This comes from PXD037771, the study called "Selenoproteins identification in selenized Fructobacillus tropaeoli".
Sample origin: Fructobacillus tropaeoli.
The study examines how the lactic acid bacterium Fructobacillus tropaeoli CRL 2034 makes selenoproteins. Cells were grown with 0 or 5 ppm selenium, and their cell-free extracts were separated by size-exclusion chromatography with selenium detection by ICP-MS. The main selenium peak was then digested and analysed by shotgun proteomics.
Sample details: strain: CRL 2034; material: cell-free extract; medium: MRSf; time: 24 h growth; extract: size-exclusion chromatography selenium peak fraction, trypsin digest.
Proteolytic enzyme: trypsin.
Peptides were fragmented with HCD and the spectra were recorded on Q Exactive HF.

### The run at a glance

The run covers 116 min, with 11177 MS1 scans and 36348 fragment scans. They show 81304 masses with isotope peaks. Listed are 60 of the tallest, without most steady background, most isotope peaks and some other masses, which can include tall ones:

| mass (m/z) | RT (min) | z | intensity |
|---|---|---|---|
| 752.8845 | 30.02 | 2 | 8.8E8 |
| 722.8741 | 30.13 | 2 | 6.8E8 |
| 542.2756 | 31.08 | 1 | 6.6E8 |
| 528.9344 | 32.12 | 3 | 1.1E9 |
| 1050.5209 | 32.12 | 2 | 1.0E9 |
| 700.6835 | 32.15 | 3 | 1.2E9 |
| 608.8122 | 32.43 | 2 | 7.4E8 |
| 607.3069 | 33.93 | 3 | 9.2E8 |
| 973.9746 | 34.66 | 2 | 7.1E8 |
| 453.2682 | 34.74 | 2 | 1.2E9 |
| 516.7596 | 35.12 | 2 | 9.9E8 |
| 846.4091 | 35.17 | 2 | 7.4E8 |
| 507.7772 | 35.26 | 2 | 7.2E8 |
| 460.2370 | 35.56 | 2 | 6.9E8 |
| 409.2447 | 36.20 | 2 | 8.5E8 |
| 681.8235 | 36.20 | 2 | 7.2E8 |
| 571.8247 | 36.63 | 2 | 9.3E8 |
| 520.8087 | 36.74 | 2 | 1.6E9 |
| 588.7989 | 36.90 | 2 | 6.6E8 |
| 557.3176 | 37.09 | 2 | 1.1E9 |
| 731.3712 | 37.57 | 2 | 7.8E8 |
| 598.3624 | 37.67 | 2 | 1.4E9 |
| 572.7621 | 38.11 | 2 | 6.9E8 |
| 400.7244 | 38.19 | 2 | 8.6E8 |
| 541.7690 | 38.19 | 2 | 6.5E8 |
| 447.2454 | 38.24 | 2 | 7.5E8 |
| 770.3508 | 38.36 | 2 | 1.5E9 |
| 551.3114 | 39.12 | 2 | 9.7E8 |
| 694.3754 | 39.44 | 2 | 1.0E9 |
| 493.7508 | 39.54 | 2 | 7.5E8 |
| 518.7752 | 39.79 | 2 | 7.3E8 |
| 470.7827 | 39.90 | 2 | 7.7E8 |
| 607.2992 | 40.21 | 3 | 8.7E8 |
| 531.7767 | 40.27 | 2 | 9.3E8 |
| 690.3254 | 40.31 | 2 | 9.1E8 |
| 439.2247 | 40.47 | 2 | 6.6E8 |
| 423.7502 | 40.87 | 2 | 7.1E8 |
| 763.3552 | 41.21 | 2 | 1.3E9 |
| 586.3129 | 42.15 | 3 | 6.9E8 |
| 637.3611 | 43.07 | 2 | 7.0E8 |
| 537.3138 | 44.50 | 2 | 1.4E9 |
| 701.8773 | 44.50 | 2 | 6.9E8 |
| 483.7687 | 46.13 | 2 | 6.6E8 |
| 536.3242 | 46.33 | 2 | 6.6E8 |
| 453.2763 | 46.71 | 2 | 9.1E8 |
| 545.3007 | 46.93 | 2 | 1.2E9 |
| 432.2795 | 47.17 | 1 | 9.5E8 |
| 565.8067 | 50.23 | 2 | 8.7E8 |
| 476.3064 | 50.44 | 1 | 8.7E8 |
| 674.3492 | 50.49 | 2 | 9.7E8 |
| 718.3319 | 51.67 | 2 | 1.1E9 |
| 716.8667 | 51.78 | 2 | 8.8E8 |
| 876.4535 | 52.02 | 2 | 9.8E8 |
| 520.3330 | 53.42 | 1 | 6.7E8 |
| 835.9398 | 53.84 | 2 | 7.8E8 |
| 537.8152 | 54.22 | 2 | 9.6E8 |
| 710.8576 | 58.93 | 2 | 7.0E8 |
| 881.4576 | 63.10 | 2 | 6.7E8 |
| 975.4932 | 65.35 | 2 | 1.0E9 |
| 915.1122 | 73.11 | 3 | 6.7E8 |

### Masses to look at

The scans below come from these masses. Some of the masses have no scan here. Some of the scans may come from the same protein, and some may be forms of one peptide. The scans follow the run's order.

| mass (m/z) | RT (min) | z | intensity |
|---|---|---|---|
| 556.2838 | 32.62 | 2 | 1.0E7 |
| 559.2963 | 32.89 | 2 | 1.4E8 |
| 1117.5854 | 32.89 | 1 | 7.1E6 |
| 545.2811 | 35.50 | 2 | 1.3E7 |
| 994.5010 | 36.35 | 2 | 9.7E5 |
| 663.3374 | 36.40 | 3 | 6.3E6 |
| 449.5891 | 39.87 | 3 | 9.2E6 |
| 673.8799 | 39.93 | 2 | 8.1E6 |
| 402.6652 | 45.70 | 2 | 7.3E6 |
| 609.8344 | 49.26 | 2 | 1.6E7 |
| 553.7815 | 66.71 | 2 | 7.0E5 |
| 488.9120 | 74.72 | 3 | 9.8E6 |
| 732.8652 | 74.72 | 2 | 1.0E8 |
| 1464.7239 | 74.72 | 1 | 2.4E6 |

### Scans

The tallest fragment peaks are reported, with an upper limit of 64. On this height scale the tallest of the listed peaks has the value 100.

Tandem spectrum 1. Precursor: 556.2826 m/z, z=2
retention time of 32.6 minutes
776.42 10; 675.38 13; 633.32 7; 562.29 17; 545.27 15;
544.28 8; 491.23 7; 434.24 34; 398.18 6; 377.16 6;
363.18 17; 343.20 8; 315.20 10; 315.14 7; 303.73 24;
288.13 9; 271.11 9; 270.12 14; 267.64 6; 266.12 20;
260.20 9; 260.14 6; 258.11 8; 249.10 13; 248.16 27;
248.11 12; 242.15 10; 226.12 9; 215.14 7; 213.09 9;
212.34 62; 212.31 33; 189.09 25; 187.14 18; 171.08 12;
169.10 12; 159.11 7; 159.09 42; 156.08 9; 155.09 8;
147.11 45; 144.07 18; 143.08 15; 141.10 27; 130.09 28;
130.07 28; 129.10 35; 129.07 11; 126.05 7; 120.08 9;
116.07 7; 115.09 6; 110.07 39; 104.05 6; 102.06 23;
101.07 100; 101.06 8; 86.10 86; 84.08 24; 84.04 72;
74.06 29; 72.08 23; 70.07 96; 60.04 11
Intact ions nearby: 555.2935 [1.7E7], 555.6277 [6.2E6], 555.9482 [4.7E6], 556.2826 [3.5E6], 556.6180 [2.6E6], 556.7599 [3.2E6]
Fragment ions: none
Possible identities: not identified

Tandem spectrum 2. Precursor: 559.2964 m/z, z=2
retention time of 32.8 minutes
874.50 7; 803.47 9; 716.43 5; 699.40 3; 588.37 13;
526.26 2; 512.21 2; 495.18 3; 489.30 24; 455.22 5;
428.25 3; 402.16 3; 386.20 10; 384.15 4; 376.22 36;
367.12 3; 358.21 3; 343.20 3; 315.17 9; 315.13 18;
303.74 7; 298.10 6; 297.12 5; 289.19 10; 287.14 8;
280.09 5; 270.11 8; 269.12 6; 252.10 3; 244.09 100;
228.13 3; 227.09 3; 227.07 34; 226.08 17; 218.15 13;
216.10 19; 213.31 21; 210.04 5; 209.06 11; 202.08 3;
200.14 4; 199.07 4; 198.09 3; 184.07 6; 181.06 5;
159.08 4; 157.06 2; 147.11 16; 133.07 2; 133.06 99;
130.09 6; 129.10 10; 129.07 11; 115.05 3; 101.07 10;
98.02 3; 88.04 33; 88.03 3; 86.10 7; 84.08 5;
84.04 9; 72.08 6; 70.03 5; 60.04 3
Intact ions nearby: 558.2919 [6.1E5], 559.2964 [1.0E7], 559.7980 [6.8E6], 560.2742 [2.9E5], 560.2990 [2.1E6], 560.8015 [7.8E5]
Fragment ions: 147.11 -> y1, 218.15 -> y2, 289.19 -> y3, 376.22 -> y4, 489.30 -> y5, 588.37 -> y6, 716.43 -> y7, 803.47 -> y8, 874.50 -> y9, 244.09 -> b2, 315.13 -> b3, 402.16 -> b4, 129.10 -> y1-18, 130.09 -> y1-17, 200.14 -> y2-18, 358.21 -> y4-18, 699.40 -> y7-17, 226.08 -> b2-18, 227.07 -> b2-17, 297.12 -> b3-18, 298.10 -> b3-17, 384.15 -> b4-18, 512.21 -> b5-18, 88.04 -> a1, 216.10 -> a2, 287.14 -> a3, 159.08 -> AS internal, 228.13 -> QV internal, 315.17 -> SQV internal, 343.20 -> ISAA internal, 386.20 -> ASQV internal, 428.25 -> SQVI internal, 60.04 -> immonium S, 72.08 -> immonium V, 84.04 -> immonium Q-17, 84.08 -> immonium K-17, 86.10 -> immonium L/I, 101.07 -> immonium Q
Possible identities:
#1 DQASQVISAAK (confidence 0.99)

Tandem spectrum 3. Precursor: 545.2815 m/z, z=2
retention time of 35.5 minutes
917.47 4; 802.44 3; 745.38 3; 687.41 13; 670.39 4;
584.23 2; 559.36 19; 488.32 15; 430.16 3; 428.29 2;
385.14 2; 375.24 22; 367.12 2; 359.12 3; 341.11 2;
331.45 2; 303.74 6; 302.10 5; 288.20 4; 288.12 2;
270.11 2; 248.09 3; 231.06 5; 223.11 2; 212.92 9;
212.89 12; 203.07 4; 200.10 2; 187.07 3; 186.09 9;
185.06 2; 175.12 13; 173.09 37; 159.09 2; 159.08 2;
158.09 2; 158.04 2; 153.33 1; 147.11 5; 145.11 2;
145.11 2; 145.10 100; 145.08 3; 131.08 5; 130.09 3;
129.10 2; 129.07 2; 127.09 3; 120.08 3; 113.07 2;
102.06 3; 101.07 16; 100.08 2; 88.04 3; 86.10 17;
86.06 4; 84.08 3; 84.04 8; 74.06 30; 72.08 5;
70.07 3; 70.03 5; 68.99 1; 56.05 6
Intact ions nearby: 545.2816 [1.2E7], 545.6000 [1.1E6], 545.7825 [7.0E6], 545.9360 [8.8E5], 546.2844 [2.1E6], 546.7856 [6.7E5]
Fragment ions: 175.12 -> y1, 288.20 -> y2, 375.24 -> y3, 488.32 -> y4, 559.36 -> y5, 687.41 -> y6, 802.44 -> y7, 917.47 -> y8, 173.09 -> b2, 288.12 -> b3, 158.09 -> y1-17, 670.39 -> y6-17, 270.11 -> b3-18, 385.14 -> b4-18, 584.23 -> b6-18, 74.06 -> a1, 145.10 -> a2, 159.08 -> AN(deam)-28 internal, 187.07 -> AN(deam) internal, 200.10 -> QA internal, 203.07 -> N(deam)D-28 internal, 231.06 -> N(deam)D internal, 302.10 -> AN(deam)D internal, 359.12 -> N(deam)DQ internal, 430.16 -> AN(deam)DQ internal, 84.04 -> immonium Q-17, 86.10 -> immonium L/I, 88.04 -> immonium D, 101.07 -> immonium Q
Possible identities:
#1 TAN(deam)DQALSLR (confidence 0.99)

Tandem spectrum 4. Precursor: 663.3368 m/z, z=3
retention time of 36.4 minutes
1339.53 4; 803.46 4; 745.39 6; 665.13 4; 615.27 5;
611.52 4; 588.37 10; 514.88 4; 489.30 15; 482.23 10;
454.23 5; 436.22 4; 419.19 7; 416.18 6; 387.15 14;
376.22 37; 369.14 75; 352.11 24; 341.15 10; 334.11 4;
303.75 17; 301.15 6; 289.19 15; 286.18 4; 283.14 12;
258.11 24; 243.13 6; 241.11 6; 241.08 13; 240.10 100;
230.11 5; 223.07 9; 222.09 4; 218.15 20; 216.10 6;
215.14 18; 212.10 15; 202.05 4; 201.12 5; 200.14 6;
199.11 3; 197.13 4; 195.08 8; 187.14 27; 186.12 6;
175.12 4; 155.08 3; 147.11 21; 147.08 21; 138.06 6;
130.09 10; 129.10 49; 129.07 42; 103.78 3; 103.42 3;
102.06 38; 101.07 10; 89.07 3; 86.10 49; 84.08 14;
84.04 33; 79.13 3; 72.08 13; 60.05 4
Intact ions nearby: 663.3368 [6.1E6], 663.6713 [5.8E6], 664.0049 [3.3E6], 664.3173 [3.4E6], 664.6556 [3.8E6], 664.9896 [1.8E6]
Against scan 2, this peptide measures about 870.41 Da heavier. Shared peaks include that scan's y1, y2, y3, y4, y5, y6 and y8.
Fragment ions: 147.11 -> y1, 218.15 -> y2, 289.19 -> y3, 376.22 -> y4, 489.30 -> y5, 588.37 -> y6, 803.46 -> y8, 258.11 -> b2, 387.15 -> b3, 129.10 -> y1-18, 130.09 -> y1-17, 200.14 -> y2-18, 201.12 -> y2-17, 286.18 -> y6-17^2+, 240.10 -> b2-18, 241.08 -> b2-17, 369.14 -> b3-18, 482.23 -> b4-18, 102.06 -> a1, 230.11 -> a2, 186.12 -> GK internal, 215.14 -> EL-28 internal, 216.10 -> SQ internal, 243.13 -> EL internal, 301.15 -> DGK internal, 416.18 -> DGKD internal, 60.05 -> immonium S, 72.08 -> immonium V, 84.04 -> immonium E-18, 84.08 -> immonium K-17, 86.10 -> immonium L/I, 101.07 -> immonium Q
Possible identities:
#1 EQELADGKDQASQVISAAK (confidence 0.99)

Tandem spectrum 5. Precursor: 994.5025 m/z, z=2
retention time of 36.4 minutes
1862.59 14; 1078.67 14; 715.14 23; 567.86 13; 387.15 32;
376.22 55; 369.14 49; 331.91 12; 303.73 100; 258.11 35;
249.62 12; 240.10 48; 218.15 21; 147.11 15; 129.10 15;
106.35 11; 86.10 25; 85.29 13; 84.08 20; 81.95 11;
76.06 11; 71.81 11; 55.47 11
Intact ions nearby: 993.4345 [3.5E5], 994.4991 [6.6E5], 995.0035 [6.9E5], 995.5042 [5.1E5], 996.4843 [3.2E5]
Same neutral mass as scan 4, in a different charge state and at about the same time. The peaks in common include scan 4's b2, b3, y1, y2 and y4.
Fragment ions: 147.11 -> y1, 218.15 -> y2, 376.22 -> y4, 258.11 -> b2, 387.15 -> b3, 129.10 -> y1-18, 240.10 -> b2-18, 369.14 -> b3-18, 84.08 -> immonium K-17, 86.10 -> immonium L/I
Possible identities:
#1 EQELADGKDQASQVISAAK (confidence 0.90)

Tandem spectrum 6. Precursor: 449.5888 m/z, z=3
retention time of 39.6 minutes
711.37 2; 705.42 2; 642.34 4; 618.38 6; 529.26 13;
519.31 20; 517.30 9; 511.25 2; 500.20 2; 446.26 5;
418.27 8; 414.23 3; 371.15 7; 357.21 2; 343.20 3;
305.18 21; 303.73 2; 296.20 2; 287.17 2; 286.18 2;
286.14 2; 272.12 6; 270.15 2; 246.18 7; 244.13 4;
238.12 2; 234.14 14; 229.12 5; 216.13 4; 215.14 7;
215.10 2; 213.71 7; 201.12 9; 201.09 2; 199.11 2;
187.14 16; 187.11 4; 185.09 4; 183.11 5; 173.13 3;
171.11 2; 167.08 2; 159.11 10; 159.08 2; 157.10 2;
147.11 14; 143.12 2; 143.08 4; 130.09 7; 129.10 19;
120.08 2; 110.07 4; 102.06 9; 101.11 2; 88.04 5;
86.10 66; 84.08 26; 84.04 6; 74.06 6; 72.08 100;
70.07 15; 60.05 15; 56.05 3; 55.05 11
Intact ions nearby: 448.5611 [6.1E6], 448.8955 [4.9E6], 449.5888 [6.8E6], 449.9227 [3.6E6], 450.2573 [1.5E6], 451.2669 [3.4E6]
Fragment ions: 147.11 -> y1, 74.06 -> y1^2+, 234.14 -> y2, 305.18 -> y3, 418.27 -> y4, 519.31 -> y5, 618.38 -> y6, 244.13 -> b2, 343.20 -> b3, 414.23 -> b4, 529.26 -> b5, 642.34 -> b6, 129.10 -> y1-18, 130.09 -> y1-17, 287.17 -> y3-18, 201.12 -> y4-17^2+, 199.11 -> b4-17^2+, 511.25 -> b5-18, 711.37 -> b7-18, 101.11 -> a1, 216.13 -> a2, 143.12 -> VA-28 internal, 159.08 -> AS internal, 159.11 -> SV-28 internal, 171.11 -> VA internal, 187.11 -> SV internal, 187.14 -> TI-28 internal, 215.10 -> DV internal, 215.14 -> TI internal, 229.12 -> DL internal, 286.14 -> DVA internal, 286.18 -> TIA internal, 60.05 -> immonium S, 72.08 -> immonium V, 84.08 -> immonium K-17, 86.10 -> immonium L/I, 88.04 -> immonium D
Possible identities:
#1 KDVADLSVTIASK (confidence 0.99)

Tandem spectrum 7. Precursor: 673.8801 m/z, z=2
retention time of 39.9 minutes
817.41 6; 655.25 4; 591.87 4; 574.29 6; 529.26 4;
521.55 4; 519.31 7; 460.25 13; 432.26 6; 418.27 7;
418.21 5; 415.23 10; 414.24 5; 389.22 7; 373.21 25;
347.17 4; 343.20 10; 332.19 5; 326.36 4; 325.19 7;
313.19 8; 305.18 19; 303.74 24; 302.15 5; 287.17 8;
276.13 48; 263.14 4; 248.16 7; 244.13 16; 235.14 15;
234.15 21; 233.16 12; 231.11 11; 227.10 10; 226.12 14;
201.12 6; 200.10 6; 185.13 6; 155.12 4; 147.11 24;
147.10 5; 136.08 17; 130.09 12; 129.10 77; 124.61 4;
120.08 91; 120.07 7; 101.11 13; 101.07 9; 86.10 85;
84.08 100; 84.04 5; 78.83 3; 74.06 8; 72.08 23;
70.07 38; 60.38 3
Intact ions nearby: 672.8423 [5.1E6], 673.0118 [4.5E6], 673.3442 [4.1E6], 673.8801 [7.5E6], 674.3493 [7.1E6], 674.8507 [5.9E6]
Same neutral mass as scan 6, in a different charge state and at about the same time. Shared peaks include scan 6's b2, b3, b5, y1, y2, y3, y4 and y5.
Fragment ions: 147.11 -> y1, 234.15 -> y2, 305.18 -> y3, 418.27 -> y4, 519.31 -> y5, 244.13 -> b2, 343.20 -> b3, 529.26 -> b5, 129.10 -> y1-18, 130.09 -> y1-17, 287.17 -> y3-18, 226.12 -> b2-18, 227.10 -> b2-17, 325.19 -> b3-18, 101.11 -> a1, 72.08 -> immonium V, 74.06 -> immonium T, 84.08 -> immonium K-17, 86.10 -> immonium L/I
Possible identities:
#1 KDVADLSVTIASK (confidence 0.99)
Likely also present: GAFLAAGSVNSPEK/2 at m/z 674.35, with 276.13 -> b3, 373.21 -> y3, 389.22 -> b4, 817.41 -> y8

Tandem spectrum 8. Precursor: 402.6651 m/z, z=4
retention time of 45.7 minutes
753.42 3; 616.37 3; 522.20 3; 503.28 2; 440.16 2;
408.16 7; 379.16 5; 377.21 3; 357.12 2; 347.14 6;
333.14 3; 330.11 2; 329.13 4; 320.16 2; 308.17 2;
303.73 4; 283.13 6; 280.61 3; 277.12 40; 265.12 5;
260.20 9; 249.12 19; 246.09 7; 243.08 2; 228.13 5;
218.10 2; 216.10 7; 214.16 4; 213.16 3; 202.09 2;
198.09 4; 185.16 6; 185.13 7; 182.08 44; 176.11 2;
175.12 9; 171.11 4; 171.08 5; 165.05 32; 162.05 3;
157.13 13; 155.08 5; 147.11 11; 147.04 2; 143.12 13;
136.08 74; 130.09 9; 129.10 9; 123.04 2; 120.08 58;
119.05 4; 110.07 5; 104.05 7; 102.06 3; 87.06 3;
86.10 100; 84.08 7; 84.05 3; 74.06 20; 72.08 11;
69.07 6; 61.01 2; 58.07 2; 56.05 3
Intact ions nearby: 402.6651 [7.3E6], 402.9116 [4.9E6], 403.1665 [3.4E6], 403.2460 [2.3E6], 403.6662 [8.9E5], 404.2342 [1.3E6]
Fragment ions: none
Possible identities: unknown

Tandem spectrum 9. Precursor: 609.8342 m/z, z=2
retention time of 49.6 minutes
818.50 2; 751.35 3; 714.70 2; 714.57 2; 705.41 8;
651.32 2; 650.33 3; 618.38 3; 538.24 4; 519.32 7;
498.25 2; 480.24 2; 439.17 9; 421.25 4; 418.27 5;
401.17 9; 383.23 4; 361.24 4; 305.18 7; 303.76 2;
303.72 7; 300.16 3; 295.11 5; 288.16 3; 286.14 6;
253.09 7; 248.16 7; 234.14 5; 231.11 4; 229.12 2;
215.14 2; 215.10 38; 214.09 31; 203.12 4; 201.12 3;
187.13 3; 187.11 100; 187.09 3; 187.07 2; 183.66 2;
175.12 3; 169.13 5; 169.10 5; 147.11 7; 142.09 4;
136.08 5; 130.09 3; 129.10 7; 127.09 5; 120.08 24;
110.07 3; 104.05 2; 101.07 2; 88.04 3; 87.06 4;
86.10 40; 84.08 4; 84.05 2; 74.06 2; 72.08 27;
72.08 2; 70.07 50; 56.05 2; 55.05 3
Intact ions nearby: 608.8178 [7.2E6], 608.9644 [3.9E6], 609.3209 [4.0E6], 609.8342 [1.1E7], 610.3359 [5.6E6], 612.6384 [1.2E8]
Against scan 6, this peptide measures about 128.09 Da lighter. The peaks in common include scan 6's y1, y2, y3, y4, y5 and y6. Moved by the same mass: that scan's b3 to 215.10 (b2 here), b4 to 286.14 (b3 here), b5 to 401.17 (b4 here).
Fragment ions: 147.11 -> y1, 234.14 -> y2, 305.18 -> y3, 418.27 -> y4, 519.32 -> y5, 618.38 -> y6, 705.41 -> y7, 818.50 -> y8, 215.10 -> b2, 286.14 -> b3, 401.17 -> b4, 129.10 -> y1-18, 130.09 -> y1-17, 288.16 -> y3-17, 88.04 -> a1, 187.11 -> a2, 187.07 -> AD internal, 201.12 -> LS internal, 215.14 -> TI internal, 229.12 -> DL internal, 300.16 -> ADL internal, 72.08 -> immonium V, 74.06 -> immonium T, 84.08 -> immonium K-17, 86.10 -> immonium L/I
Possible identities:
#1 DVADLSVTIASK (confidence 0.99)

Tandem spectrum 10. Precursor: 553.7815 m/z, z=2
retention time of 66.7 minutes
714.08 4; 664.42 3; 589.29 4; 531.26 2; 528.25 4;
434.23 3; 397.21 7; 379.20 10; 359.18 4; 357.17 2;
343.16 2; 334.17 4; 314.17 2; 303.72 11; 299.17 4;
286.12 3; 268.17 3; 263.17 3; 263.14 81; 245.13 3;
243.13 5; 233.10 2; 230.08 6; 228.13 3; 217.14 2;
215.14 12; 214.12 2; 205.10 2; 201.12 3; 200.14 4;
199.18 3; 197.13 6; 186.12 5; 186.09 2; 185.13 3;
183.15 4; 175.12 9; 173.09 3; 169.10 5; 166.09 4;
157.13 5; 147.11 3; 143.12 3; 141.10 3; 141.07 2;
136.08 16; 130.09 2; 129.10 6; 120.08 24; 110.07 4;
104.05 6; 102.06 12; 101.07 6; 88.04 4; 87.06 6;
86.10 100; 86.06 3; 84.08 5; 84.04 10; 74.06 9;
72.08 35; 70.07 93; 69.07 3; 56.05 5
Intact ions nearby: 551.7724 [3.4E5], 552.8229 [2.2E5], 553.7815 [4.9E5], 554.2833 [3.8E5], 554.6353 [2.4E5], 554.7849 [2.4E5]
Fragment ions: none
Possible identities: unassigned

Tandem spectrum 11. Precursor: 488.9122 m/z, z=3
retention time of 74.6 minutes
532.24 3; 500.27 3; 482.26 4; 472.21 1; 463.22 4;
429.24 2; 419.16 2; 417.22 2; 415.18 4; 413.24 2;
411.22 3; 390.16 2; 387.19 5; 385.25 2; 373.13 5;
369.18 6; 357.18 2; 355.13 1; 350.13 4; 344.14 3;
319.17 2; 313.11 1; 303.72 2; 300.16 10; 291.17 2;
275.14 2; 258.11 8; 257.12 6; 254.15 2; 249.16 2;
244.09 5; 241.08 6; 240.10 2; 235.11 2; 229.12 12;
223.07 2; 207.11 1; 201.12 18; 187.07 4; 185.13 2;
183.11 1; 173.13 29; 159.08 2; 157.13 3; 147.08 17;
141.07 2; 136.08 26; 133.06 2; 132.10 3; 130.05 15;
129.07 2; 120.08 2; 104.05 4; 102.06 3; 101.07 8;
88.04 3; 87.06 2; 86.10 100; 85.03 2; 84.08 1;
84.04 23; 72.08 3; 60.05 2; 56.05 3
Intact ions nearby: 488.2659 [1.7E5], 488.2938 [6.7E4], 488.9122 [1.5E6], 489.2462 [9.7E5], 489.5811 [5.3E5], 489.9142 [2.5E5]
Fragment ions: 147.08 -> y1, 275.14 -> y2, 390.16 -> y3, 201.12 -> b2, 429.24 -> b4, 500.27 -> b5, 129.07 -> y1-18, 130.05 -> y1-17, 257.12 -> y2-18, 258.11 -> y2-17, 373.13 -> y3-17, 183.11 -> b2-18, 411.22 -> b4-18, 482.26 -> b5-18, 60.05 -> a1, 173.13 -> a2, 157.13 -> LA-28 internal, 159.08 -> DA-28 internal, 185.13 -> LA internal, 187.07 -> DA internal, 207.11 -> AY-28 internal, 229.12 -> ID internal, 235.11 -> AY internal, 244.09 -> DQ internal, 300.16 -> IDA internal, 344.14 -> DLD internal, 350.13 -> DAY internal, 357.18 -> LDQ internal, 413.24 -> LIDA internal, 415.18 -> ADLD internal, 463.22 -> IDAY internal, 472.21 -> DLDQ internal, 84.04 -> immonium Q-17, 86.10 -> immonium L/I, 88.04 -> immonium D, 101.07 -> immonium Q, 136.08 -> immonium Y
Possible identities:
#1 SLIDAYLADLDQQ (confidence 0.99)

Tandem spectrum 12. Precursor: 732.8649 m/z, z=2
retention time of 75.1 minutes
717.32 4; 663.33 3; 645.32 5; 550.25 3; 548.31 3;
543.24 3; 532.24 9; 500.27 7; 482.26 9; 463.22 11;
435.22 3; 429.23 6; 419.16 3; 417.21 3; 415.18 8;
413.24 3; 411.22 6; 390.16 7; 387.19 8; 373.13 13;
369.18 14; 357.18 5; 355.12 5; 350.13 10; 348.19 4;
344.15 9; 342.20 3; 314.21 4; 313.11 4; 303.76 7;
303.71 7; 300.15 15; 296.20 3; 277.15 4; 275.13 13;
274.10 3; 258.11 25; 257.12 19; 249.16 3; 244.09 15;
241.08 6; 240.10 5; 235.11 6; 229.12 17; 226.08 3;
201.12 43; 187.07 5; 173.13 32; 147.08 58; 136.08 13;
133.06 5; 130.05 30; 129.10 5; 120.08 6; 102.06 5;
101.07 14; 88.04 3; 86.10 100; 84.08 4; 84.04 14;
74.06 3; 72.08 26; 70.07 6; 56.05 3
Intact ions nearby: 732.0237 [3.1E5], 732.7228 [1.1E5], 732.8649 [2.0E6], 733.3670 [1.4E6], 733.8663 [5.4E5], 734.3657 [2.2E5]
Same neutral mass as scan 11, at another charge and at about the same time. Shared peaks include that scan's b2, b4, b5, y1, y2 and y3.
Fragment ions: 147.08 -> y1, 275.13 -> y2, 390.16 -> y3, 201.12 -> b2, 314.21 -> b3, 429.23 -> b4, 500.27 -> b5, 663.33 -> b6, 130.05 -> y1-17, 257.12 -> y2-18, 258.11 -> y2-17, 373.13 -> y3-17, 296.20 -> b3-18, 411.22 -> b4-18, 482.26 -> b5-18, 645.32 -> b6-18, 173.13 -> a2, 187.07 -> DA internal, 229.12 -> ID internal, 235.11 -> AY internal, 244.09 -> DQ internal, 249.16 -> YL-28 internal, 277.15 -> YL internal, 300.15 -> IDA internal, 342.20 -> LID internal, 344.15 -> DLD internal, 348.19 -> AYL internal, 350.13 -> DAY internal, 357.18 -> LDQ internal, 413.24 -> LIDA internal, 415.18 -> ADLD internal, 463.22 -> IDAY internal, 84.04 -> immonium Q-17, 86.10 -> immonium L/I, 88.04 -> immonium D, 101.07 -> immonium Q, 136.08 -> immonium Y
Possible identities:
#1 SLIDAYLADLDQQ (confidence 0.99)

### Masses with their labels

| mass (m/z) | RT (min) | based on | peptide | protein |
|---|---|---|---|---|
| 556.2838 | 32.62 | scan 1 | no label | - |
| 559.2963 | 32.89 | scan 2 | DQASQVISAAK | atpF |
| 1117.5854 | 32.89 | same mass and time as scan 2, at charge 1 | DQASQVISAAK | atpF |
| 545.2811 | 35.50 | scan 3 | TAN(deam)DQALSLR | atpF |
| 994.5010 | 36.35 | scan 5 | EQELADGKDQASQVISAAK | atpF |
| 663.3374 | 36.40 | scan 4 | EQELADGKDQASQVISAAK | atpF |
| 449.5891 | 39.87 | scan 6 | KDVADLSVTIASK | atpF |
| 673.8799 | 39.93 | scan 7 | KDVADLSVTIASK | atpF |
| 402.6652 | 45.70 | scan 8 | no label | - |
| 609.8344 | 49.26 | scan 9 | DVADLSVTIASK | atpF |
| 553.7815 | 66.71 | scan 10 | no label | - |
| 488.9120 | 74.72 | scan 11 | SLIDAYLADLDQQ | atpF |
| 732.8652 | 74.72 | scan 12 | SLIDAYLADLDQQ | atpF |
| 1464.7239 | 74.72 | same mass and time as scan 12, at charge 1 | SLIDAYLADLDQQ | atpF |

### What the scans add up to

- Scans 2, 3, 4, 5, 6, 7, 9, 11 and 12: 6 peptides of ATP synthase subunit b (atpF, A0A3F3H4D5). These scans cover residues 72-90, 103-112, 132-144 and 157-169 of its 169 residues.